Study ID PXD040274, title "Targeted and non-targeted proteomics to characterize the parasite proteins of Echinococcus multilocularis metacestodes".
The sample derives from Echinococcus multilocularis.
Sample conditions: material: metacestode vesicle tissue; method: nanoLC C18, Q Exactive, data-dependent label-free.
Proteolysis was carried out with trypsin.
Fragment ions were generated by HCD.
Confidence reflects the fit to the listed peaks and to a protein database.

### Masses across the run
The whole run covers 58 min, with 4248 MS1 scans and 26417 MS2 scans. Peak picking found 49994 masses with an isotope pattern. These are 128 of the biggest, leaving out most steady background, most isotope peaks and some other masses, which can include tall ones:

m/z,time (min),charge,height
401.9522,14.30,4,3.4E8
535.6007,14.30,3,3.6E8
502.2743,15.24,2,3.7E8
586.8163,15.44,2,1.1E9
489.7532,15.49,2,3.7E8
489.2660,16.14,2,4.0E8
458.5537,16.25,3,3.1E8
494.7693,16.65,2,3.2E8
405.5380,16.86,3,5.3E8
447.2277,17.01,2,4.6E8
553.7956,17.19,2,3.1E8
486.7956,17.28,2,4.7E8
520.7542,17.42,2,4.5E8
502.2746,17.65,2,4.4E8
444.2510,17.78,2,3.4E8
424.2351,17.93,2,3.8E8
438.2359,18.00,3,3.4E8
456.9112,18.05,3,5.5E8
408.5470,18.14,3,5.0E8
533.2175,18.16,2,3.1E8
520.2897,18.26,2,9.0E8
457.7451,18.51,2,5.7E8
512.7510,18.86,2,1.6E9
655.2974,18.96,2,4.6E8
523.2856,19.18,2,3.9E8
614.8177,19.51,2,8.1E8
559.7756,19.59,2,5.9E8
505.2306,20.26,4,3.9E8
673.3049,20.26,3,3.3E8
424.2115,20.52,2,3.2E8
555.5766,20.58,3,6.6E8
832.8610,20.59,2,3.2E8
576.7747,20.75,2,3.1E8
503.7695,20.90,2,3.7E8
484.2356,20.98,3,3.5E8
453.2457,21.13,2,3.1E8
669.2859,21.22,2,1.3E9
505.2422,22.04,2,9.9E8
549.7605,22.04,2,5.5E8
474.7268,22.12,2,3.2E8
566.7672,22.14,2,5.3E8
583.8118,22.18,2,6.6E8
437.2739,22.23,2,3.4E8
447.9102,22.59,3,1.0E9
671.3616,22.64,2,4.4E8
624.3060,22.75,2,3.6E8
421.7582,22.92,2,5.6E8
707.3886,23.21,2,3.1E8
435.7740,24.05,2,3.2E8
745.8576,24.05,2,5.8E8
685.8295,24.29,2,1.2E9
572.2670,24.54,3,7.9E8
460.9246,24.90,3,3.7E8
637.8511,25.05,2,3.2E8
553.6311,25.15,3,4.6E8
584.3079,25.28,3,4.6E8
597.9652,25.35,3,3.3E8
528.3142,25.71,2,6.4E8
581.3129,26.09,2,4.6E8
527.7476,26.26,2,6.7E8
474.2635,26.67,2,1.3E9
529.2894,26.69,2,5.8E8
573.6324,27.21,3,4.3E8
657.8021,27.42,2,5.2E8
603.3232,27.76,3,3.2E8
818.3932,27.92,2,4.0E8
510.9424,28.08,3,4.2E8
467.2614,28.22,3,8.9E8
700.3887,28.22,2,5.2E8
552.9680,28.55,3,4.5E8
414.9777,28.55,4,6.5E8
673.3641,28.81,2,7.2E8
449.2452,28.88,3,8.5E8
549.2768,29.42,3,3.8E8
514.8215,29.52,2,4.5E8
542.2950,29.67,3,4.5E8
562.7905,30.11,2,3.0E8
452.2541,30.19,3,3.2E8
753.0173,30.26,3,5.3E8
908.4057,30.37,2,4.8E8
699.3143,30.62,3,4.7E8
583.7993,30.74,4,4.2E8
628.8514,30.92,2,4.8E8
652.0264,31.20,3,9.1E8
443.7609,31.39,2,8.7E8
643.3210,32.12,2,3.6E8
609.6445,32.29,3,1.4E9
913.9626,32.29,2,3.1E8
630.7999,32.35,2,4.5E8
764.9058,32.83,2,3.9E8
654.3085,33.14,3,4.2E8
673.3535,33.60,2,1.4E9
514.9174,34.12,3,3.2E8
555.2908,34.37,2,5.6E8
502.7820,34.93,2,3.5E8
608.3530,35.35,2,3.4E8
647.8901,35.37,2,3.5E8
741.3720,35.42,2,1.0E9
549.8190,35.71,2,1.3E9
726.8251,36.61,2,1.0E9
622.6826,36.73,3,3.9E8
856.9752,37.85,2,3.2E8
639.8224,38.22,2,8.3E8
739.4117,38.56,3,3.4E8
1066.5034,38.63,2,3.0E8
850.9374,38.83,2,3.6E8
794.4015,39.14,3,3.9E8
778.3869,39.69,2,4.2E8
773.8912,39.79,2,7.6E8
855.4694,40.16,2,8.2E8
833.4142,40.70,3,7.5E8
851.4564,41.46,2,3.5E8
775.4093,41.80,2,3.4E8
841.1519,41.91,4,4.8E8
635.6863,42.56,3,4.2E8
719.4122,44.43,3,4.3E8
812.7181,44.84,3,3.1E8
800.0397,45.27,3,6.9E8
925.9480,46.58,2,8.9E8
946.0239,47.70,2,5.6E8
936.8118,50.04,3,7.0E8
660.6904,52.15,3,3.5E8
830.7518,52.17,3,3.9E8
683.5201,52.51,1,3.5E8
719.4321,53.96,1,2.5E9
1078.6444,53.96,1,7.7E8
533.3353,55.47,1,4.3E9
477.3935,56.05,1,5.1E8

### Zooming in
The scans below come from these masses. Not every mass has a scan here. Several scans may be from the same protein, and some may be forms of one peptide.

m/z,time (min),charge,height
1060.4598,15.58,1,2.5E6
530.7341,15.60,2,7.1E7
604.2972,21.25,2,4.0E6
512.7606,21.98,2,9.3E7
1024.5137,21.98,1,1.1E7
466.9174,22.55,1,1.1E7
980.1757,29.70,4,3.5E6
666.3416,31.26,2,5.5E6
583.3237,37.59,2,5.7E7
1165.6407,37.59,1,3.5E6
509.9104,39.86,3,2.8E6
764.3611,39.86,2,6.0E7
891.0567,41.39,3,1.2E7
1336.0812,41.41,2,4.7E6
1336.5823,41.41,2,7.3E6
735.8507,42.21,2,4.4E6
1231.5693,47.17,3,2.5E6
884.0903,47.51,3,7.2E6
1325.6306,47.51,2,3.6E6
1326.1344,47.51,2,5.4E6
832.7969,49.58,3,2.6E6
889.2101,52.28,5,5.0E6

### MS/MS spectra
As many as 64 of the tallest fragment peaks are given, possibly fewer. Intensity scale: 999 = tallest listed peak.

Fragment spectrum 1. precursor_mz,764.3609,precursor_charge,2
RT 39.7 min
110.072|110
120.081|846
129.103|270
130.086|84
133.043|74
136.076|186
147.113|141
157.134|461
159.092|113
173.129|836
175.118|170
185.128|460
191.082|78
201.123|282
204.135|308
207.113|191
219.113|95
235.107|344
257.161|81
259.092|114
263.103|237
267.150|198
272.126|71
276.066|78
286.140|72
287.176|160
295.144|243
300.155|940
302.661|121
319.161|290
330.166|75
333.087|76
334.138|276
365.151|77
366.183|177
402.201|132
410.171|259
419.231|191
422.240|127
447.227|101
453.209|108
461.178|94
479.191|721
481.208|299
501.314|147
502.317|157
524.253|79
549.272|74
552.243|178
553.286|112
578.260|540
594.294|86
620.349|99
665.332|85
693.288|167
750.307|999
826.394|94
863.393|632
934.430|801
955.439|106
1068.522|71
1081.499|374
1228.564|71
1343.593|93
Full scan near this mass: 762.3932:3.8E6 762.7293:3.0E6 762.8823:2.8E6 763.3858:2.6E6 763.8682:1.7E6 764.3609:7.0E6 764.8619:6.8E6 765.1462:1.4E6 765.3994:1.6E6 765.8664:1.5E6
Best match: IADFFALGDVC(+57.02)DGK
P(correct): 99%
Labelled peaks:
110.072|110 (n/a)
120.081|846 (immonium F)
129.103|270 (y1-H2O)
130.086|84 (y1-NH3)
133.043|74 (immonium C(cam))
136.076|186 (n/a)
147.113|141 (y1)
157.134|461 (a2)
159.092|113 (n/a)
173.129|836 (n/a)
175.118|170 (n/a)
185.128|460 (b2)
191.082|78 (n/a)
201.123|282 (n/a)
204.135|308 (y2)
207.113|191 (n/a)
219.113|95 (FA internal)
235.107|344 (DF-CO internal)
257.161|81 (n/a)
259.092|114 (n/a)
263.103|237 (DF internal)
267.150|198 (FF-CO internal)
272.126|71 (GDV internal)
276.066|78 (C(+57.02)D internal)
286.140|72 (LGD internal)
287.176|160 (n/a)
295.144|243 (FF internal)
300.155|940 (b3)
302.661|121 (n/a)
319.161|290 (y3)
330.166|75 (n/a)
333.087|76 (C(+57.02)DG internal)
334.138|276 (ADF internal)
365.151|77 (n/a)
366.183|177 (FFA internal)
402.201|132 (n/a)
410.171|259 (DFF internal)
419.231|191 (a4)
422.240|127 (n/a)
447.227|101 (b4)
453.209|108 (n/a)
461.178|94 (y4-H2O)
479.191|721 (y4)
481.208|299 (ADFF internal)
501.314|147 (n/a)
502.317|157 (n/a)
524.253|79 (n/a)
549.272|74 (n/a)
552.243|178 (n/a)
553.286|112 (n/a)
578.260|540 (y5)
594.294|86 (b5)
620.349|99 (n/a)
665.332|85 (b6)
693.288|167 (y6)
750.307|999 (y7)
826.394|94 (n/a)
863.393|632 (y8)
934.430|801 (y9)
955.439|106 (n/a)
1068.522|71 (n/a)
1081.499|374 (y10)
1228.564|71 (y11)
1343.593|93 (y12)

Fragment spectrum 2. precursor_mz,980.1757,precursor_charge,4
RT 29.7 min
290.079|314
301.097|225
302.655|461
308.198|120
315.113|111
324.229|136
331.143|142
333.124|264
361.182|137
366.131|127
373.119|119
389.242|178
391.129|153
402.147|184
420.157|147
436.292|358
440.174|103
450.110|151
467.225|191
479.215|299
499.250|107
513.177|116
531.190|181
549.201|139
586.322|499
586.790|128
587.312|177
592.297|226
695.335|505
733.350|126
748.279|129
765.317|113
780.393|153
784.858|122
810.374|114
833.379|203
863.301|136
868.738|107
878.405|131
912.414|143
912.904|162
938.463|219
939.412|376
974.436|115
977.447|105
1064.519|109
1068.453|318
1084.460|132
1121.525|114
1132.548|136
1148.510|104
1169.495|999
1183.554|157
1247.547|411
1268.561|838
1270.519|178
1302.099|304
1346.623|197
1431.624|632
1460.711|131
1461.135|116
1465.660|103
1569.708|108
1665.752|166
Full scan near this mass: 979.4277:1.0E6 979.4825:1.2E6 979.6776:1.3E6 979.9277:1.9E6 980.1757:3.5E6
Best match: no reliable match

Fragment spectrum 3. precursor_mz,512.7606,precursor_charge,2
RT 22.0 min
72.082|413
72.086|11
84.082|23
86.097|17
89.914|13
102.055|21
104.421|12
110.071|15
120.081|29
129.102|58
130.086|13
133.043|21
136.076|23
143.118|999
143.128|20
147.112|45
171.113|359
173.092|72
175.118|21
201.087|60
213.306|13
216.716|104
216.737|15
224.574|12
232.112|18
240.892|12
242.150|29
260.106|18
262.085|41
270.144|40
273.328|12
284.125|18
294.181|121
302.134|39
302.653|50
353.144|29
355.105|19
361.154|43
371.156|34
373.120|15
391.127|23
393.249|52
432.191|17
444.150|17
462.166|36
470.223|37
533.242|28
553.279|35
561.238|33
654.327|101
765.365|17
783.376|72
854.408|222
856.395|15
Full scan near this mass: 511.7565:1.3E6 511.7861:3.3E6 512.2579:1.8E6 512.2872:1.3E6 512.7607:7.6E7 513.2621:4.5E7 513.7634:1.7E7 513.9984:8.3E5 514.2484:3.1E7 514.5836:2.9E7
Best match: AVAETC(+57.02)VFK
P(correct): 99%
Labelled peaks:
72.082|413 (immonium V)
72.086|11 (n/a)
84.082|23 (immonium K-NH3)
86.097|17 (n/a)
89.914|13 (n/a)
102.055|21 (immonium E)
104.421|12 (n/a)
110.071|15 (n/a)
120.081|29 (immonium F)
129.102|58 (y1-H2O)
130.086|13 (y1-NH3)
133.043|21 (immonium C(cam))
136.076|23 (n/a)
143.118|999 (a2)
143.128|20 (n/a)
147.112|45 (y1)
171.113|359 (b2)
173.092|72 (AE-CO internal)
175.118|21 (n/a)
201.087|60 (AE internal)
213.306|13 (n/a)
216.716|104 (n/a)
216.737|15 (n/a)
224.574|12 (n/a)
232.112|18 (C(+57.02)V-CO internal)
240.892|12 (n/a)
242.150|29 (b3)
260.106|18 (C(+57.02)V internal)
262.085|41 (TC(+57.02) internal)
270.144|40 (n/a)
273.328|12 (n/a)
284.125|18 (AET-H2O internal)
294.181|121 (y2)
302.134|39 (AET internal)
302.653|50 (n/a)
353.144|29 (n/a)
355.105|19 (n/a)
361.154|43 (TC(+57.02)V internal)
371.156|34 (n/a)
373.120|15 (ETC(+57.02)-H2O internal)
391.127|23 (ETC(+57.02) internal)
393.249|52 (y3)
432.191|17 (n/a)
444.150|17 (n/a)
462.166|36 (AETC(+57.02) internal)
470.223|37 (n/a)
533.242|28 (n/a)
553.279|35 (y4)
561.238|33 (n/a)
654.327|101 (y5)
765.365|17 (y6-H2O)
783.376|72 (y6)
854.408|222 (y7)
856.395|15 (n/a)

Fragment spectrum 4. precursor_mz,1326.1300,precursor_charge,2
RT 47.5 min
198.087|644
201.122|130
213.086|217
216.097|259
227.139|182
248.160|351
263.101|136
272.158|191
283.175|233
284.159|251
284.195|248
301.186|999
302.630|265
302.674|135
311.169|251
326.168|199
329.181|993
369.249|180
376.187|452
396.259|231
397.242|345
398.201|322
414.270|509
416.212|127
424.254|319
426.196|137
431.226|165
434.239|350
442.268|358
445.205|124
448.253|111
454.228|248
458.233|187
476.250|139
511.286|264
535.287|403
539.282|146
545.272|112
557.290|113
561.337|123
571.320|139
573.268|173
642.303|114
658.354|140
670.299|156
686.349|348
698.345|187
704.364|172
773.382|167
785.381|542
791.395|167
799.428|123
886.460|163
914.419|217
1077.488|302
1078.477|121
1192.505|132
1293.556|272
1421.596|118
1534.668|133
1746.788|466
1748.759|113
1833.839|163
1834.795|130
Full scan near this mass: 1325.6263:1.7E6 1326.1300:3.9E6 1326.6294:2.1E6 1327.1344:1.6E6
Best match: GTGLIFDLSPDLQTDYESYTWTK with an M+1 precursor
P(correct): 98%
Labelled peaks:
198.087|644 (b3-H2O)
201.122|130 (LS internal)
213.086|217 (PD internal)
216.097|259 (b3)
227.139|182 (n/a)
248.160|351 (y2)
263.101|136 (FD internal)
272.158|191 (TGL internal)
283.175|233 (n/a)
284.159|251 (n/a)
284.195|248 (GLI internal)
301.186|999 (a4)
302.630|265 (n/a)
302.674|135 (n/a)
311.169|251 (b4-H2O)
326.168|199 (PDL internal)
329.181|993 (b4)
369.249|180 (n/a)
376.187|452 (IFD internal)
396.259|231 (n/a)
397.242|345 (n/a)
398.201|322 (n/a)
414.270|509 (a5)
416.212|127 (n/a)
424.254|319 (b5-H2O)
426.196|137 (n/a)
431.226|165 (n/a)
434.239|350 (y3)
442.268|358 (b5)
445.205|124 (n/a)
448.253|111 (n/a)
454.228|248 (PDLQ internal)
458.233|187 (n/a)
476.250|139 (n/a)
511.286|264 (n/a)
535.287|403 (y4)
539.282|146 (n/a)
545.272|112 (n/a)
557.290|113 (n/a)
561.337|123 (n/a)
571.320|139 (b6-H2O)
573.268|173 (n/a)
642.303|114 (n/a)
658.354|140 (n/a)
670.299|156 (PDLQTD internal)
686.349|348 (b7-H2O)
698.345|187 (y5)
704.364|172 (b7)
773.382|167 (n/a)
785.381|542 (y6)
791.395|167 (n/a)
799.428|123 (b8-H2O)
886.460|163 (b9-H2O)
914.419|217 (y7)
1077.488|302 (y8)
1078.477|121 (n/a)
1192.505|132 (y9)
1293.556|272 (y10)
1421.596|118 (y11)
1534.668|133 (n/a)
1746.788|466 (y14)
1748.759|113 (n/a)
1833.839|163 (y15)
1834.795|130 (n/a)

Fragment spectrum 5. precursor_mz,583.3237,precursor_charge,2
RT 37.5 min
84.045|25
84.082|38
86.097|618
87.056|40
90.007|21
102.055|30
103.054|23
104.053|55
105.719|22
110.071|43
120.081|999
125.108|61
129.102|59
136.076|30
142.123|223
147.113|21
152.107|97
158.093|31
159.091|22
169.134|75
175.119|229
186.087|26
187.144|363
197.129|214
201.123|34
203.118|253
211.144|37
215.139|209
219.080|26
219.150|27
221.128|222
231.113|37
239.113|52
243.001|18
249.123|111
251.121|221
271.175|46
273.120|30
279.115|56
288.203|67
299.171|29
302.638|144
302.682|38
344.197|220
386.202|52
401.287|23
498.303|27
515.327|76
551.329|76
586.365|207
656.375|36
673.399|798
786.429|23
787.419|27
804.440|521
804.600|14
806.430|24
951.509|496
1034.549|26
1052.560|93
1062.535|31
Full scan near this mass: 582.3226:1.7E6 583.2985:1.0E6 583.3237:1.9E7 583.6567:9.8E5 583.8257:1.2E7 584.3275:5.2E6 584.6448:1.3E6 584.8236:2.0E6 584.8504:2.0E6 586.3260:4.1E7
Best match: LTFMSANLLR
P(correct): 99%
Labelled peaks:
84.045|25 (n/a)
84.082|38 (n/a)
86.097|618 (immonium L/I)
87.056|40 (immonium N)
90.007|21 (n/a)
102.055|30 (n/a)
103.054|23 (n/a)
104.053|55 (immonium M)
105.719|22 (n/a)
110.071|43 (n/a)
120.081|999 (immonium F)
125.108|61 (n/a)
129.102|59 (n/a)
136.076|30 (n/a)
142.123|223 (n/a)
147.113|21 (n/a)
152.107|97 (n/a)
158.093|31 (y1-NH3)
159.091|22 (n/a)
169.134|75 (n/a)
175.119|229 (y1)
186.087|26 (AN internal)
187.144|363 (a2)
197.129|214 (b2-H2O)
201.123|34 (n/a)
203.118|253 (n/a)
211.144|37 (n/a)
215.139|209 (b2)
219.080|26 (MS internal)
219.150|27 (n/a)
221.128|222 (TF-CO internal)
231.113|37 (TF-H2O internal)
239.113|52 (n/a)
243.001|18 (n/a)
249.123|111 (TF internal)
251.121|221 (FM-CO internal)
271.175|46 (y2-NH3)
273.120|30 (SAN internal)
279.115|56 (FM internal)
288.203|67 (y2)
299.171|29 (ANL internal)
302.638|144 (n/a)
302.682|38 (n/a)
344.197|220 (b3-H2O)
386.202|52 (SANL internal)
401.287|23 (y3)
498.303|27 (y4-NH3)
515.327|76 (y4)
551.329|76 (n/a)
586.365|207 (y5)
656.375|36 (y6-NH3)
673.399|798 (y6)
786.429|23 (y7-H2O)
787.419|27 (y7-NH3)
804.440|521 (y7)
804.600|14 (n/a)
806.430|24 (n/a)
951.509|496 (y8)
1034.549|26 (y9-H2O)
1052.560|93 (y9)
1062.535|31 (n/a)

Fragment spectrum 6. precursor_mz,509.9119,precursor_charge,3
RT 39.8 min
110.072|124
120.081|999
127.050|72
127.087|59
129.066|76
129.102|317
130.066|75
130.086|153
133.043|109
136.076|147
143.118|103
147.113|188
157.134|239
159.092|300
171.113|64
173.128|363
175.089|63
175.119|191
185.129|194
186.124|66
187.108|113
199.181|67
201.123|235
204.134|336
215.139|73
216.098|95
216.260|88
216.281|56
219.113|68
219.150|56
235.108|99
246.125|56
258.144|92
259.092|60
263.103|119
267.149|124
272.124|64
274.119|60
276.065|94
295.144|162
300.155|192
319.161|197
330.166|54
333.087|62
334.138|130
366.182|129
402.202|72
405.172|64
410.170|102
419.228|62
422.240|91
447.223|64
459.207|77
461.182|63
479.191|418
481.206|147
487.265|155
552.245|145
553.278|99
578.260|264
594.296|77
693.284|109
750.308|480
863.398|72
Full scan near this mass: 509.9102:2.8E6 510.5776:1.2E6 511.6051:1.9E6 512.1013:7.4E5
The same neutral mass as scan 1, at another charge and at about the same time. The peaks in common include that scan's y1, y2, y3, y4, y5, y6, y7 and y8.
Best match: IADFFALGDVC(+57.02)DGK
P(correct): 99%
Labelled peaks:
110.072|124 (n/a)
120.081|999 (immonium F)
127.050|72 (n/a)
127.087|59 (n/a)
129.066|76 (n/a)
129.102|317 (y1-H2O)
130.066|75 (n/a)
130.086|153 (y1-NH3)
133.043|109 (immonium C(cam))
136.076|147 (n/a)
143.118|103 (LG-CO internal)
147.113|188 (y1)
157.134|239 (a2)
159.092|300 (n/a)
171.113|64 (LG internal)
173.128|363 (n/a)
175.089|63 (n/a)
175.119|191 (n/a)
185.129|194 (b2)
186.124|66 (y2-H2O)
187.108|113 (y2-NH3)
199.181|67 (n/a)
201.123|235 (n/a)
204.134|336 (y2)
215.139|73 (n/a)
216.098|95 (n/a)
216.260|88 (n/a)
216.281|56 (n/a)
219.113|68 (FA internal)
219.150|56 (n/a)
235.108|99 (DF-CO internal)
246.125|56 (n/a)
258.144|92 (n/a)
259.092|60 (n/a)
263.103|119 (DF internal)
267.149|124 (FF-CO internal)
272.124|64 (GDV internal)
274.119|60 (n/a)
276.065|94 (C(+57.02)D internal)
295.144|162 (FF internal)
300.155|192 (b3)
319.161|197 (y3)
330.166|54 (n/a)
333.087|62 (C(+57.02)DG internal)
334.138|130 (ADF internal)
366.182|129 (FFA internal)
402.202|72 (n/a)
405.172|64 (n/a)
410.170|102 (DFF internal)
419.228|62 (a4)
422.240|91 (n/a)
447.223|64 (b4)
459.207|77 (y9-NH3²⁺)
461.182|63 (y4-H2O)
479.191|418 (y4)
481.206|147 (ADFF internal)
487.265|155 (n/a)
552.245|145 (n/a)
553.278|99 (n/a)
578.260|264 (y5)
594.296|77 (b5)
693.284|109 (y6)
750.308|480 (y7)
863.398|72 (y8)

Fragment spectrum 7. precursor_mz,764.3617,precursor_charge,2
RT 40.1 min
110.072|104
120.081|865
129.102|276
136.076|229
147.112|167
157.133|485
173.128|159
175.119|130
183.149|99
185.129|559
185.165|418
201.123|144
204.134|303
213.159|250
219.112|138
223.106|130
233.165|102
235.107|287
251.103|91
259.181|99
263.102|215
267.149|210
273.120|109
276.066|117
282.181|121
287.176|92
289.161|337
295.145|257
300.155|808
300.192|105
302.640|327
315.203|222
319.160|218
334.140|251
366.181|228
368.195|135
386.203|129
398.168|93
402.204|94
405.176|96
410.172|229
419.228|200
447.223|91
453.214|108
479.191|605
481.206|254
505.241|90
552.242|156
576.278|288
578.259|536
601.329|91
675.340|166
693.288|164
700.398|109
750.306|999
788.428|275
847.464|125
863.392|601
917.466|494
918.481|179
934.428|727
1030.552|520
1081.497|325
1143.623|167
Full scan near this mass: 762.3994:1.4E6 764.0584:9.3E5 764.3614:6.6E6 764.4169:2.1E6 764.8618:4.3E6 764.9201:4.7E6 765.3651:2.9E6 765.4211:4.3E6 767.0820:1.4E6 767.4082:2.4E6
The same precursor as scan 1 and at about the same time. Shared peaks include that scan's y3, y4, y5, y6, y7, y8, y9 and y10.
Best match: IADFFALGDVC(+57.02)DGK
P(correct): 99%
Labelled peaks:
110.072|104 (n/a)
120.081|865 (immonium F)
129.102|276 (y1-H2O)
136.076|229 (n/a)
147.112|167 (y1)
157.133|485 (a2)
173.128|159 (n/a)
175.119|130 (n/a)
183.149|99 (n/a)
185.129|559 (b2)
185.165|418 (n/a)
201.123|144 (n/a)
204.134|303 (y2)
213.159|250 (n/a)
219.112|138 (FA internal)
223.106|130 (n/a)
233.165|102 (n/a)
235.107|287 (DF-CO internal)
251.103|91 (n/a)
259.181|99 (n/a)
263.102|215 (DF internal)
267.149|210 (FF-CO internal)
273.120|109 (n/a)
276.066|117 (C(+57.02)D internal)
282.181|121 (n/a)
287.176|92 (n/a)
289.161|337 (n/a)
295.145|257 (FF internal)
300.155|808 (b3)
300.192|105 (n/a)
302.640|327 (n/a)
315.203|222 (n/a)
319.160|218 (y3)
334.140|251 (ADF internal)
366.181|228 (FFA internal)
368.195|135 (n/a)
386.203|129 (n/a)
398.168|93 (n/a)
402.204|94 (n/a)
405.176|96 (n/a)
410.172|229 (DFF internal)
419.228|200 (a4)
447.223|91 (b4)
453.214|108 (n/a)
479.191|605 (y4)
481.206|254 (ADFF internal)
505.241|90 (n/a)
552.242|156 (n/a)
576.278|288 (b5-H2O)
578.259|536 (y5)
601.329|91 (n/a)
675.340|166 (n/a)
693.288|164 (y6)
700.398|109 (n/a)
750.306|999 (y7)
788.428|275 (n/a)
847.464|125 (n/a)
863.392|601 (y8)
917.466|494 (n/a)
918.481|179 (n/a)
934.428|727 (y9)
1030.552|520 (n/a)
1081.497|325 (y10)
1143.623|167 (n/a)
Likely co-fragmented peptide: IGNTLLELVATDNR (2+), giving y1 175.119, y2 289.161, b4 386.203, y6 675.340, y7 788.428, y8 917.466, y9 1030.552

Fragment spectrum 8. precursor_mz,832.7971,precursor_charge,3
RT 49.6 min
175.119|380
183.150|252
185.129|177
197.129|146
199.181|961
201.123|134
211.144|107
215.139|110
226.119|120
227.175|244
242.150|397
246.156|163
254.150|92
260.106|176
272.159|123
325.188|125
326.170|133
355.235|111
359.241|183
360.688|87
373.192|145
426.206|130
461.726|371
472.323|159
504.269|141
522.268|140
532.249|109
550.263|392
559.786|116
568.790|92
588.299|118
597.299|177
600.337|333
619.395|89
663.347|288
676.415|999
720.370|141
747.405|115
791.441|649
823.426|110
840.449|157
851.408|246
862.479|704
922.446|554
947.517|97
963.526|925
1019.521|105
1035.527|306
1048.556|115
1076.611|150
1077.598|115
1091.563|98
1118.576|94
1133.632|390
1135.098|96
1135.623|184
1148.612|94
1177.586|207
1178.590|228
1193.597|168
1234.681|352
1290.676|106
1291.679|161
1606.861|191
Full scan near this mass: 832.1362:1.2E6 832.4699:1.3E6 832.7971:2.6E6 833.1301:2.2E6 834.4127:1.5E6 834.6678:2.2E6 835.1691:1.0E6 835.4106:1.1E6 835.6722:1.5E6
Best match: LIPIDSHIGMAITGLTADGFLLAR with an M+1 precursor
P(correct): 99%
Labelled peaks:
175.119|380 (y1)
183.150|252 (IP-CO internal)
185.129|177 (AI internal)
197.129|146 (IT-H2O internal)
199.181|961 (a2)
201.123|134 (n/a)
211.144|107 (IP internal)
215.139|110 (IT internal)
226.119|120 (n/a)
227.175|244 (b2)
242.150|397 (n/a)
246.156|163 (y2)
254.150|92 (ITG-H2O internal)
260.106|176 (GMA internal)
272.159|123 (ITG internal)
325.188|125 (n/a)
326.170|133 (PID internal)
355.235|111 (n/a)
359.241|183 (y3)
360.688|87 (n/a)
373.192|145 (IGMA internal)
426.206|130 (n/a)
461.726|371 (n/a)
472.323|159 (y4)
504.269|141 (n/a)
522.268|140 (n/a)
532.249|109 (n/a)
550.263|392 (PIDSH internal)
559.786|116 (n/a)
568.790|92 (n/a)
588.299|118 (n/a)
597.299|177 (n/a)
600.337|333 (n/a)
619.395|89 (y5)
663.347|288 (PIDSHI internal)
676.415|999 (y6)
720.370|141 (n/a)
747.405|115 (n/a)
791.441|649 (y7)
823.426|110 (n/a)
840.449|157 (n/a)
851.408|246 (n/a)
862.479|704 (y8)
922.446|554 (n/a)
947.517|97 (n/a)
963.526|925 (y9)
1019.521|105 (n/a)
1035.527|306 (n/a)
1048.556|115 (n/a)
1076.611|150 (y10)
1077.598|115 (n/a)
1091.563|98 (n/a)
1118.576|94 (n/a)
1133.632|390 (y11)
1135.098|96 (y22²⁺)
1135.623|184 (n/a)
1148.612|94 (b11)
1177.586|207 (n/a)
1178.590|228 (n/a)
1193.597|168 (n/a)
1234.681|352 (y12)
1290.676|106 (n/a)
1291.679|161 (n/a)
1606.861|191 (y16)

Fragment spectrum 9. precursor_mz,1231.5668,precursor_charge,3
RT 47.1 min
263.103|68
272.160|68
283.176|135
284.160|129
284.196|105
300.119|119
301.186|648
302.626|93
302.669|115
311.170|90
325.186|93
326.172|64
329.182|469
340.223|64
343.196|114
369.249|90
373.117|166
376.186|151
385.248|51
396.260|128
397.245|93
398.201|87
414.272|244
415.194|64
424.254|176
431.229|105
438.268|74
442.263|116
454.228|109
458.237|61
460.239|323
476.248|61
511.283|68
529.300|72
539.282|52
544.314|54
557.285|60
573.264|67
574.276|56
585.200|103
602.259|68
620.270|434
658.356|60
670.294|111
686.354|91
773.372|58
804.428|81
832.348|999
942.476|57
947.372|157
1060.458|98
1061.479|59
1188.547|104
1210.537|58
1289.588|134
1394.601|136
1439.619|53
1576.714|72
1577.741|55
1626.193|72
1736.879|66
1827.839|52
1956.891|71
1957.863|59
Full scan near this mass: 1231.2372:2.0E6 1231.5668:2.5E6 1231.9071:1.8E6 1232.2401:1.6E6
Best match: GTGLIFDLSPDLQTDYESYTWTKLDPDC(+57.02)PDTK with an M+1 precursor
P(correct): 80%
Other possibilities: GTGLIFDLSPDLQ(+0.98)TDYESYTWTKLDPDC(+57.02)PDTK [10%]
The extra dalton could be deamidation or an isotope peak.
Labelled peaks under the best match:
263.103|68 (FD internal)
272.160|68 (TGL internal)
283.176|135 (n/a)
284.160|129 (n/a)
284.196|105 (GLI internal)
300.119|119 (SPD internal)
301.186|648 (a4)
302.626|93 (n/a)
302.669|115 (n/a)
311.170|90 (b4-H2O)
325.186|93 (LQT-H2O internal)
326.172|64 (n/a)
329.182|469 (b4)
340.223|64 (n/a)
343.196|114 (LQT internal)
369.249|90 (n/a)
373.117|166 (PDC(+57.02) internal)
376.186|151 (IFD internal)
385.248|51 (n/a)
396.260|128 (n/a)
397.245|93 (n/a)
398.201|87 (n/a)
414.272|244 (a5)
415.194|64 (n/a)
424.254|176 (b5-H2O)
431.229|105 (n/a)
438.268|74 (n/a)
442.263|116 (b5)
454.228|109 (PDLQ internal)
458.237|61 (n/a)
460.239|323 (y4)
476.248|61 (n/a)
511.283|68 (n/a)
529.300|72 (n/a)
539.282|52 (n/a)
544.314|54 (n/a)
557.285|60 (n/a)
573.264|67 (n/a)
574.276|56 (n/a)
585.200|103 (n/a)
602.259|68 (y5-H2O)
620.270|434 (y5)
658.356|60 (n/a)
670.294|111 (n/a)
686.354|91 (b7-H2O)
773.372|58 (n/a)
804.428|81 (n/a)
832.348|999 (y7)
942.476|57 (n/a)
947.372|157 (y8)
1060.458|98 (y9)
1061.479|59 (n/a)
1188.547|104 (y10)
1210.537|58 (n/a)
1289.588|134 (y11)
1394.601|136 (y23²⁺)
1439.619|53 (n/a)
1576.714|72 (y13)
1577.741|55 (n/a)
1626.193|72 (n/a)
1736.879|66 (n/a)
1827.839|52 (n/a)
1956.891|71 (n/a)
1957.863|59 (n/a)

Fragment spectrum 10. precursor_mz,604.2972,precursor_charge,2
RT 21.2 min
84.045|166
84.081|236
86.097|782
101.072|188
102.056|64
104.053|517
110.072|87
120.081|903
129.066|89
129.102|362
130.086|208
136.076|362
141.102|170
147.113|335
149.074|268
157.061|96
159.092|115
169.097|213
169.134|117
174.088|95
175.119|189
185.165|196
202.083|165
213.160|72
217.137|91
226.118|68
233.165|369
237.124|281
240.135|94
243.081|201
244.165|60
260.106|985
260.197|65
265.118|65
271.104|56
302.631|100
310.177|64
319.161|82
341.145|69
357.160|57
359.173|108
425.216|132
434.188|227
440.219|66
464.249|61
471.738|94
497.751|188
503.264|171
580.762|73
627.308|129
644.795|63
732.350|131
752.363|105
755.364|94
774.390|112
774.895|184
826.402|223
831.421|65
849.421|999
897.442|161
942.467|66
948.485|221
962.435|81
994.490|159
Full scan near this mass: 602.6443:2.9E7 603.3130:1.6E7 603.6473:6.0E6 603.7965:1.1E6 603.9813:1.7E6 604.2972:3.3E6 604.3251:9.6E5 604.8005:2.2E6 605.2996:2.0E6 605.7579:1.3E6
Best match: MQVPTQQYGR
P(correct): 90%
Labelled peaks:
84.045|166 (immonium Q-NH3)
84.081|236 (n/a)
86.097|782 (n/a)
101.072|188 (immonium Q)
102.056|64 (n/a)
104.053|517 (immonium M)
110.072|87 (n/a)
120.081|903 (n/a)
129.066|89 (n/a)
129.102|362 (n/a)
130.086|208 (n/a)
136.076|362 (immonium Y)
141.102|170 (n/a)
147.113|335 (n/a)
149.074|268 (n/a)
157.061|96 (n/a)
159.092|115 (n/a)
169.097|213 (n/a)
169.134|117 (n/a)
174.088|95 (n/a)
175.119|189 (y1)
185.165|196 (n/a)
202.083|165 (n/a)
213.160|72 (n/a)
217.137|91 (n/a)
226.118|68 (n/a)
233.165|369 (n/a)
237.124|281 (n/a)
240.135|94 (n/a)
243.081|201 (b2-NH3)
244.165|60 (n/a)
260.106|985 (b2)
260.197|65 (n/a)
265.118|65 (n/a)
271.104|56 (n/a)
302.631|100 (n/a)
310.177|64 (n/a)
319.161|82 (n/a)
341.145|69 (n/a)
357.160|57 (n/a)
359.173|108 (b3)
425.216|132 (y7²⁺)
434.188|227 (n/a)
440.219|66 (n/a)
464.249|61 (n/a)
471.738|94 (n/a)
497.751|188 (n/a)
503.264|171 (n/a)
580.762|73 (n/a)
627.308|129 (n/a)
644.795|63 (n/a)
732.350|131 (n/a)
752.363|105 (y6)
755.364|94 (n/a)
774.390|112 (n/a)
774.895|184 (n/a)
826.402|223 (n/a)
831.421|65 (y7-H2O)
849.421|999 (y7)
897.442|161 (n/a)
942.467|66 (n/a)
948.485|221 (y8)
962.435|81 (n/a)
994.490|159 (n/a)

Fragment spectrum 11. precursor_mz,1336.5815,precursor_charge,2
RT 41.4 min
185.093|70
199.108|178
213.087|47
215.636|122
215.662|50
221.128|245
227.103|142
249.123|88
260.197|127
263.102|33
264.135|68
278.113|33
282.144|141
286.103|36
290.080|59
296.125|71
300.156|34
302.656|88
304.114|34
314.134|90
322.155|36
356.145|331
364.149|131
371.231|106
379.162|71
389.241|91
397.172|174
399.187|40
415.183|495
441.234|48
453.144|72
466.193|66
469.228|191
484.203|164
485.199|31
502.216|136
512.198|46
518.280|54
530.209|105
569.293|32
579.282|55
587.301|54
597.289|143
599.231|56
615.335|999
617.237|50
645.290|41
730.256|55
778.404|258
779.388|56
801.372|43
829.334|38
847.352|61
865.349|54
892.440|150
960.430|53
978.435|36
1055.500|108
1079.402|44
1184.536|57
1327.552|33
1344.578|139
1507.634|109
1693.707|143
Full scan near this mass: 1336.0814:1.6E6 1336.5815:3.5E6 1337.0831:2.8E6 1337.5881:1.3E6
Best match: TFDPTTDSIWYC(+57.02)EYNYPEELK with an M+1 precursor
P(correct): 99%
Labelled peaks:
185.093|70 (DP-CO internal)
199.108|178 (PT internal)
213.087|47 (DP internal)
215.636|122 (n/a)
215.662|50 (n/a)
221.128|245 (a2)
227.103|142 (PE internal)
249.123|88 (b2)
260.197|127 (y2)
263.102|33 (FD internal)
264.135|68 (n/a)
278.113|33 (YN internal)
282.144|141 (PTT-H2O internal)
286.103|36 (TDS-H2O internal)
290.080|59 (C(+57.02)E internal)
296.125|71 (DPT-H2O internal)
300.156|34 (PTT internal)
302.656|88 (n/a)
304.114|34 (TDS internal)
314.134|90 (DPT internal)
322.155|36 (n/a)
356.145|331 (PEE internal)
364.149|131 (b3)
371.231|106 (y3-H2O)
379.162|71 (n/a)
389.241|91 (y3)
397.172|174 (n/a)
399.187|40 (n/a)
415.183|495 (DPTT internal)
441.234|48 (n/a)
453.144|72 (YC(+57.02)E internal)
466.193|66 (n/a)
469.228|191 (PEEL internal)
484.203|164 (n/a)
485.199|31 (n/a)
502.216|136 (PTTDS internal)
512.198|46 (n/a)
518.280|54 (y4)
530.209|105 (n/a)
569.293|32 (n/a)
579.282|55 (n/a)
587.301|54 (n/a)
597.289|143 (n/a)
599.231|56 (n/a)
615.335|999 (y5)
617.237|50 (n/a)
645.290|41 (b6-H2O)
730.256|55 (n/a)
778.404|258 (y6)
779.388|56 (n/a)
801.372|43 (n/a)
829.334|38 (n/a)
847.352|61 (y12²⁺)
865.349|54 (b8)
892.440|150 (y7)
960.430|53 (b9-H2O)
978.435|36 (b9)
1055.500|108 (y8)
1079.402|44 (n/a)
1184.536|57 (y9)
1327.552|33 (p-NH3²⁺)
1344.578|139 (y10)
1507.634|109 (y11)
1693.707|143 (y12)

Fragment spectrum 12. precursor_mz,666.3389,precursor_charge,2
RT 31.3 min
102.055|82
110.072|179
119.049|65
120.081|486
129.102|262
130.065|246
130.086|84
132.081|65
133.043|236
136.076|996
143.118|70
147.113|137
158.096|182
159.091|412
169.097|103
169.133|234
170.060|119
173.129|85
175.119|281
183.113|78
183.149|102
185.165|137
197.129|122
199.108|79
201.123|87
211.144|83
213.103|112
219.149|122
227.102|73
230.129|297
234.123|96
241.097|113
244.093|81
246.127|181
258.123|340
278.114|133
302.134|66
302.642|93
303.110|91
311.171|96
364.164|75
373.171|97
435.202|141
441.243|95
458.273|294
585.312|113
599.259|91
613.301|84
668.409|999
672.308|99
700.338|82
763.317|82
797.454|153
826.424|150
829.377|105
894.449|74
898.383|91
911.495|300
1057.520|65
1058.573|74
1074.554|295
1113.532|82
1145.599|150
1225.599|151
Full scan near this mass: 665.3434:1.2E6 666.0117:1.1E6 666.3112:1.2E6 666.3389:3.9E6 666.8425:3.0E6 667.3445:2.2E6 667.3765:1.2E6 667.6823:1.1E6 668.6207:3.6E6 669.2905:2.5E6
Best match: WAYNEPLPVSR
P(correct): 99%
Labelled peaks:
102.055|82 (immonium E)
110.072|179 (n/a)
119.049|65 (n/a)
120.081|486 (n/a)
129.102|262 (n/a)
130.065|246 (n/a)
130.086|84 (n/a)
132.081|65 (n/a)
133.043|236 (n/a)
136.076|996 (immonium Y)
143.118|70 (n/a)
147.113|137 (n/a)
158.096|182 (n/a)
159.091|412 (immonium W)
169.097|103 (n/a)
169.133|234 (PV-CO internal)
170.060|119 (n/a)
173.129|85 (n/a)
175.119|281 (y1)
183.113|78 (n/a)
183.149|102 (PL-CO internal)
185.165|137 (n/a)
197.129|122 (PV internal)
199.108|79 (EP-CO internal)
201.123|87 (n/a)
211.144|83 (PL internal)
213.103|112 (n/a)
219.149|122 (n/a)
227.102|73 (EP internal)
230.129|297 (a2)
234.123|96 (n/a)
241.097|113 (n/a)
244.093|81 (NE internal)
246.127|181 (n/a)
258.123|340 (b2)
278.114|133 (YN internal)
302.134|66 (n/a)
302.642|93 (n/a)
303.110|91 (n/a)
311.171|96 (n/a)
364.164|75 (n/a)
373.171|97 (n/a)
435.202|141 (n/a)
441.243|95 (y4-NH3)
458.273|294 (y4)
585.312|113 (n/a)
599.259|91 (n/a)
613.301|84 (n/a)
668.409|999 (y6)
672.308|99 (n/a)
700.338|82 (n/a)
763.317|82 (n/a)
797.454|153 (y7)
826.424|150 (n/a)
829.377|105 (n/a)
894.449|74 (n/a)
898.383|91 (n/a)
911.495|300 (y8)
1057.520|65 (y9-NH3)
1058.573|74 (n/a)
1074.554|295 (y9)
1113.532|82 (n/a)
1145.599|150 (y10)
1225.599|151 (n/a)

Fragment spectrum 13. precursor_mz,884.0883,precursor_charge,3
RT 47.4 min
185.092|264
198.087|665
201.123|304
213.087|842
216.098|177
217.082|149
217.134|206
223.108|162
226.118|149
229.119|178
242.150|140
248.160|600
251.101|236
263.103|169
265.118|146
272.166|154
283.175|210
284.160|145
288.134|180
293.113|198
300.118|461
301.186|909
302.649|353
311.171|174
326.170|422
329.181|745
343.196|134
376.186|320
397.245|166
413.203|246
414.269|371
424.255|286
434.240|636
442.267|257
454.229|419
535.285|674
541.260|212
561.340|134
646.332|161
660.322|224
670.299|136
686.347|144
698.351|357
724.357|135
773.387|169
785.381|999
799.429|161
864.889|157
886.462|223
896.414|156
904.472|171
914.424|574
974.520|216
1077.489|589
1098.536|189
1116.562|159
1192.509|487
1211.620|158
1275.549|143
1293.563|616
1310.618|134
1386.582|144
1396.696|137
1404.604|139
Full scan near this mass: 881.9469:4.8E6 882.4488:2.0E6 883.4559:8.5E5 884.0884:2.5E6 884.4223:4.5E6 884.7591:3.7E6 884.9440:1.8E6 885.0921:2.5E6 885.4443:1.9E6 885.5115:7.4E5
Best match: GTGLIFDLSPDLQTDYESYTWTK
P(correct): 99%
Labelled peaks:
185.092|264 (SP internal)
198.087|665 (b3-H2O)
201.123|304 (LS internal)
213.087|842 (PD internal)
216.098|177 (b3)
217.082|149 (TD internal)
217.134|206 (n/a)
223.108|162 (SY-CO internal)
226.118|149 (n/a)
229.119|178 (DL internal)
242.150|140 (LQ internal)
248.160|600 (y2)
251.101|236 (SY internal)
263.103|169 (FD internal)
265.118|146 (YT internal)
272.166|154 (n/a)
283.175|210 (n/a)
284.160|145 (n/a)
288.134|180 (TW internal)
293.113|198 (YE internal)
300.118|461 (SPD internal)
301.186|909 (a4)
302.649|353 (n/a)
311.171|174 (b4-H2O)
326.170|422 (PDL internal)
329.181|745 (b4)
343.196|134 (LQT internal)
376.186|320 (IFD internal)
397.245|166 (n/a)
413.203|246 (DLSP internal)
414.269|371 (a5)
424.255|286 (b5-H2O)
434.240|636 (y3)
442.267|257 (b5)
454.229|419 (PDLQ internal)
535.285|674 (y4)
541.260|212 (n/a)
561.340|134 (n/a)
646.332|161 (n/a)
660.322|224 (n/a)
670.299|136 (PDLQTD internal)
686.347|144 (b7-H2O)
698.351|357 (y5)
724.357|135 (n/a)
773.387|169 (n/a)
785.381|999 (y6)
799.429|161 (b8-H2O)
864.889|157 (y14-H2O²⁺)
886.462|223 (b9-H2O)
896.414|156 (y7-H2O)
904.472|171 (b9)
914.424|574 (y7)
974.520|216 (n/a)
1077.489|589 (y8)
1098.536|189 (b11-H2O)
1116.562|159 (b11)
1192.509|487 (y9)
1211.620|158 (b12-H2O)
1275.549|143 (y10-H2O)
1293.563|616 (y10)
1310.618|134 (n/a)
1386.582|144 (n/a)
1396.696|137 (n/a)
1404.604|139 (y11-NH3)

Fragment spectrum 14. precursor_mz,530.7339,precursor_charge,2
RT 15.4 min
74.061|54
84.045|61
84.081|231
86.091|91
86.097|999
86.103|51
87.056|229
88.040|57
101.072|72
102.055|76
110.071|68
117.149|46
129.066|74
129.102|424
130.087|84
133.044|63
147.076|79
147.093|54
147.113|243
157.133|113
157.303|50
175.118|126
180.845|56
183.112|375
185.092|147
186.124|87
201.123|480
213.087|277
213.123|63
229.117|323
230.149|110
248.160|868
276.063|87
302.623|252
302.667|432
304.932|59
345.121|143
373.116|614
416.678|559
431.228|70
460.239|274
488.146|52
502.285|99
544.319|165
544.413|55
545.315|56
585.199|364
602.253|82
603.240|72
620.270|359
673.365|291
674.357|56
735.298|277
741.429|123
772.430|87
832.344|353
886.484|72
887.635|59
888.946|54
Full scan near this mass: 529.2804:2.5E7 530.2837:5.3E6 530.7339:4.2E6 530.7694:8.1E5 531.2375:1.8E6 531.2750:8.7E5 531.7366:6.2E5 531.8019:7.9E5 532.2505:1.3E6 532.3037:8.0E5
Best match: LDPDC(+57.02)PDTK
P(correct): 99%
Labelled peaks:
74.061|54 (immonium T)
84.045|61 (n/a)
84.081|231 (immonium K-NH3)
86.091|91 (n/a)
86.097|999 (immonium L/I)
86.103|51 (n/a)
87.056|229 (n/a)
88.040|57 (immonium D)
101.072|72 (n/a)
102.055|76 (n/a)
110.071|68 (n/a)
117.149|46 (n/a)
129.066|74 (n/a)
129.102|424 (y1-H2O)
130.087|84 (y1-NH3)
133.044|63 (immonium C(cam))
147.076|79 (n/a)
147.093|54 (n/a)
147.113|243 (y1)
157.133|113 (n/a)
157.303|50 (n/a)
175.118|126 (n/a)
180.845|56 (n/a)
183.112|375 (n/a)
185.092|147 (DP-CO internal)
186.124|87 (n/a)
201.123|480 (a2)
213.087|277 (DP internal)
213.123|63 (n/a)
229.117|323 (b2)
230.149|110 (y2-H2O)
248.160|868 (y2)
276.063|87 (DC(+57.02) internal)
302.623|252 (n/a)
302.667|432 (n/a)
304.932|59 (n/a)
345.121|143 (n/a)
373.116|614 (PDC(+57.02) internal)
416.678|559 (y7²⁺)
431.228|70 (n/a)
460.239|274 (y4)
488.146|52 (DPDC(+57.02) internal)
502.285|99 (n/a)
544.319|165 (n/a)
544.413|55 (n/a)
545.315|56 (n/a)
585.199|364 (PDC(+57.02)PD internal)
602.253|82 (y5-H2O)
603.240|72 (y5-NH3)
620.270|359 (y5)
673.365|291 (n/a)
674.357|56 (n/a)
735.298|277 (y6)
741.429|123 (n/a)
772.430|87 (n/a)
832.344|353 (y7)
886.484|72 (n/a)
887.635|59 (n/a)
888.946|54 (n/a)

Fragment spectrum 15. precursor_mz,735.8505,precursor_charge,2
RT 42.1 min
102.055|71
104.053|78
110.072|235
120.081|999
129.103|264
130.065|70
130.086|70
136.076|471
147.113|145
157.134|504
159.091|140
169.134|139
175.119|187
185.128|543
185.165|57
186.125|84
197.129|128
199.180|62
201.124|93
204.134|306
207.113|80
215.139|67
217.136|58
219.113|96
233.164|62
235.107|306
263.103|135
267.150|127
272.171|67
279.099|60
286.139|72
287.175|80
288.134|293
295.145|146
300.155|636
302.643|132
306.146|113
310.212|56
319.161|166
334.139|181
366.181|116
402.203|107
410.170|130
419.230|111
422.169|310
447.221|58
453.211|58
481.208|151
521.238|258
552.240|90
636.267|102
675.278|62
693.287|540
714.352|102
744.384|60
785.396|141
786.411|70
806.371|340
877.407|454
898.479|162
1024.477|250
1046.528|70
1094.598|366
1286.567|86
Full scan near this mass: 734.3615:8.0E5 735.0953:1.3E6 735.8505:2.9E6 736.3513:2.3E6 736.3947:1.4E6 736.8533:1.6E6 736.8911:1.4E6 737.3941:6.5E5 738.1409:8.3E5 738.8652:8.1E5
Relative to scan 1, the neutral mass is about 57.02 Da lighter. The peaks in common include scan 1's b2, b3, b4, y1, y2 and y3. Moved by the same mass: that scan's y4 to 422.169, y5 to 521.238, y6 to 636.267, y7 to 693.287, y8 to 806.371.
Best match: IADFFALGDVCDGK
P(correct): 99%
Labelled peaks:
102.055|71 (n/a)
104.053|78 (n/a)
110.072|235 (n/a)
120.081|999 (immonium F)
129.103|264 (y1-H2O)
130.065|70 (n/a)
130.086|70 (y1-NH3)
136.076|471 (n/a)
147.113|145 (y1)
157.134|504 (a2)
159.091|140 (n/a)
169.134|139 (n/a)
175.119|187 (n/a)
185.128|543 (b2)
185.165|57 (n/a)
186.125|84 (y2-H2O)
197.129|128 (n/a)
199.180|62 (n/a)
201.124|93 (n/a)
204.134|306 (y2)
207.113|80 (n/a)
215.139|67 (n/a)
217.136|58 (n/a)
219.113|96 (FA internal)
233.164|62 (n/a)
235.107|306 (DF-CO internal)
263.103|135 (DF internal)
267.150|127 (FF-CO internal)
272.171|67 (n/a)
279.099|60 (n/a)
286.139|72 (LGD internal)
287.175|80 (n/a)
288.134|293 (n/a)
295.145|146 (FF internal)
300.155|636 (b3)
302.643|132 (n/a)
306.146|113 (n/a)
310.212|56 (n/a)
319.161|166 (y3)
334.139|181 (ADF internal)
366.181|116 (FFA internal)
402.203|107 (n/a)
410.170|130 (DFF internal)
419.230|111 (a4)
422.169|310 (y4)
447.221|58 (b4)
453.211|58 (n/a)
481.208|151 (ADFF internal)
521.238|258 (y5)
552.240|90 (n/a)
636.267|102 (y6)
675.278|62 (y7-H2O)
693.287|540 (y7)
714.352|102 (n/a)
744.384|60 (n/a)
785.396|141 (n/a)
786.411|70 (n/a)
806.371|340 (y8)
877.407|454 (y9)
898.479|162 (n/a)
1024.477|250 (y10)
1046.528|70 (n/a)
1094.598|366 (n/a)
1286.567|86 (y12)

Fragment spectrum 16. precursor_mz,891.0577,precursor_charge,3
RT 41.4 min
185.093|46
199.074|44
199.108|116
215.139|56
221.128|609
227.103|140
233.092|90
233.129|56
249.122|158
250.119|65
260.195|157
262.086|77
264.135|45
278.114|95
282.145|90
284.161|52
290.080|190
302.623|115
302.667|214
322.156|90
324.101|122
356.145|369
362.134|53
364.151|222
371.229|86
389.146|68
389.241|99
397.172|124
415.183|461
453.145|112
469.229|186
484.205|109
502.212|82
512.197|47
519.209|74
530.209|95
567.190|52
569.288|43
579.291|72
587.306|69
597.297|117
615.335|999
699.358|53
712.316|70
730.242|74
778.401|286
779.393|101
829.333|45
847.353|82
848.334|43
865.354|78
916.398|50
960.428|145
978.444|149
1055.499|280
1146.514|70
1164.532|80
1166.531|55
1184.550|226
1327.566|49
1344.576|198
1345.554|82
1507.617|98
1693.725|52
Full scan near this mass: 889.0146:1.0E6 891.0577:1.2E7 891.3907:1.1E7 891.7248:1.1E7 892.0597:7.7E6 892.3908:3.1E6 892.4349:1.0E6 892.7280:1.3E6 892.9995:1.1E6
Best match: TFDPTTDSIWYC(+57.02)EYNYPEELK
P(correct): 99%
Labelled peaks:
185.093|46 (n/a)
199.074|44 (n/a)
199.108|116 (PT internal)
215.139|56 (n/a)
221.128|609 (a2)
227.103|140 (PE internal)
233.092|90 (n/a)
233.129|56 (n/a)
249.122|158 (b2)
250.119|65 (YN-CO internal)
260.195|157 (y2)
262.086|77 (C(+57.02)E-CO internal)
264.135|45 (n/a)
278.114|95 (YN internal)
282.145|90 (n/a)
284.161|52 (n/a)
290.080|190 (C(+57.02)E internal)
302.623|115 (n/a)
302.667|214 (n/a)
322.156|90 (n/a)
324.101|122 (YC(+57.02) internal)
356.145|369 (PEE internal)
362.134|53 (n/a)
364.151|222 (b3)
371.229|86 (y3-H2O)
389.146|68 (n/a)
389.241|99 (y3)
397.172|124 (n/a)
415.183|461 (DPTT internal)
453.145|112 (YC(+57.02)E internal)
469.229|186 (PEEL internal)
484.205|109 (n/a)
502.212|82 (PTTDS internal)
512.197|47 (n/a)
519.209|74 (YPEE internal)
530.209|95 (n/a)
567.190|52 (C(+57.02)EYN internal)
569.288|43 (n/a)
579.291|72 (n/a)
587.306|69 (n/a)
597.297|117 (n/a)
615.335|999 (y5)
699.358|53 (n/a)
712.316|70 (n/a)
730.242|74 (n/a)
778.401|286 (y6)
779.393|101 (n/a)
829.333|45 (n/a)
847.353|82 (y12²⁺)
848.334|43 (n/a)
865.354|78 (b8)
916.398|50 (n/a)
960.428|145 (b9-H2O)
978.444|149 (b9)
1055.499|280 (y8)
1146.514|70 (b10-H2O)
1164.532|80 (b10)
1166.531|55 (y9-H2O)
1184.550|226 (y9)
1327.566|49 (b11)
1344.576|198 (y10)
1345.554|82 (n/a)
1507.617|98 (y11)
1693.725|52 (y12)

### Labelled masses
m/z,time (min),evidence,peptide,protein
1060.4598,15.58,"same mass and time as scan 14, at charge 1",LDPDC(+57.02)PDTK,Eukaryotic translation elongation factor 1 (A0A087VYS3)
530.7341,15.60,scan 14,LDPDC(+57.02)PDTK,Eukaryotic translation elongation factor 1 (A0A087VYS3)
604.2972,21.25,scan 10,MQVPTQQYGR,Proteasome subunit alpha type (A0A068Y9N0)
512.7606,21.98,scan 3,AVAETC(+57.02)VFK,Eukaryotic translation elongation factor 1 (A0A087VYS3)
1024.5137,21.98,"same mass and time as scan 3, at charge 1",AVAETC(+57.02)VFK,Eukaryotic translation elongation factor 1 (A0A087VYS3)
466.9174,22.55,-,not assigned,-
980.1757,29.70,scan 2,not assigned,-
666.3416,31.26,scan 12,WAYNEPLPVSR,Proteasome subunit alpha type (A0A068Y9N0)
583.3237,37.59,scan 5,LTFMSANLLR,Eukaryotic translation elongation factor 1 (A0A087VYS3)
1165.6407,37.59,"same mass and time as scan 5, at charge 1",LTFMSANLLR,Eukaryotic translation elongation factor 1 (A0A087VYS3)
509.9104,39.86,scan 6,IADFFALGDVC(+57.02)DGK,Eukaryotic translation elongation factor 1 (A0A087VYS3)
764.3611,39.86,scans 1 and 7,IADFFALGDVC(+57.02)DGK,Eukaryotic translation elongation factor 1 (A0A087VYS3)
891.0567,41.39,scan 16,TFDPTTDSIWYC(+57.02)EYNYPEELK,Eukaryotic translation elongation factor 1 (A0A087VYS3)
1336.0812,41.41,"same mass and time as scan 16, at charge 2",TFDPTTDSIWYC(+57.02)EYNYPEELK,Eukaryotic translation elongation factor 1 (A0A087VYS3)
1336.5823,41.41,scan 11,TFDPTTDSIWYC(+57.02)EYNYPEELK with an M+1 precursor,Eukaryotic translation elongation factor 1 (A0A087VYS3)
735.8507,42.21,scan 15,IADFFALGDVCDGK,Eukaryotic translation elongation factor 1 (A0A087VYS3)
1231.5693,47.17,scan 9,GTGLIFDLSPDLQTDYESYTWTKLDPDC(+57.02)PDTK with an M+1 precursor (uncertain),Eukaryotic translation elongation factor 1 (A0A087VYS3)
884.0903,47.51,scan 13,GTGLIFDLSPDLQTDYESYTWTK,Eukaryotic translation elongation factor 1 (A0A087VYS3)
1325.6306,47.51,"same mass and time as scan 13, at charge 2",GTGLIFDLSPDLQTDYESYTWTK,Eukaryotic translation elongation factor 1 (A0A087VYS3)
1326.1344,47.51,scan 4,GTGLIFDLSPDLQTDYESYTWTK with an M+1 precursor,Eukaryotic translation elongation factor 1 (A0A087VYS3)
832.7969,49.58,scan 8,LIPIDSHIGMAITGLTADGFLLAR with an M+1 precursor,Proteasome subunit alpha type (A0A068Y9N0)
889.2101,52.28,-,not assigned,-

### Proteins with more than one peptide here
- Scans 1, 3, 4, 5, 6, 7, 9, 11, 13, 14, 15 and 16: 7 peptides of Eukaryotic translation elongation factor 1 (EmuJ_000113800, A0A087VYS3). These scans cover residues 298-328, 364-395 and 398-420 of its 420 residues.
- Scans 8, 10 and 12: 3 peptides of Proteasome subunit alpha type (EmuJ_000750500, A0A068Y9N0). These scans cover residues 63-86, 97-107 and 116-125 of its 261 residues.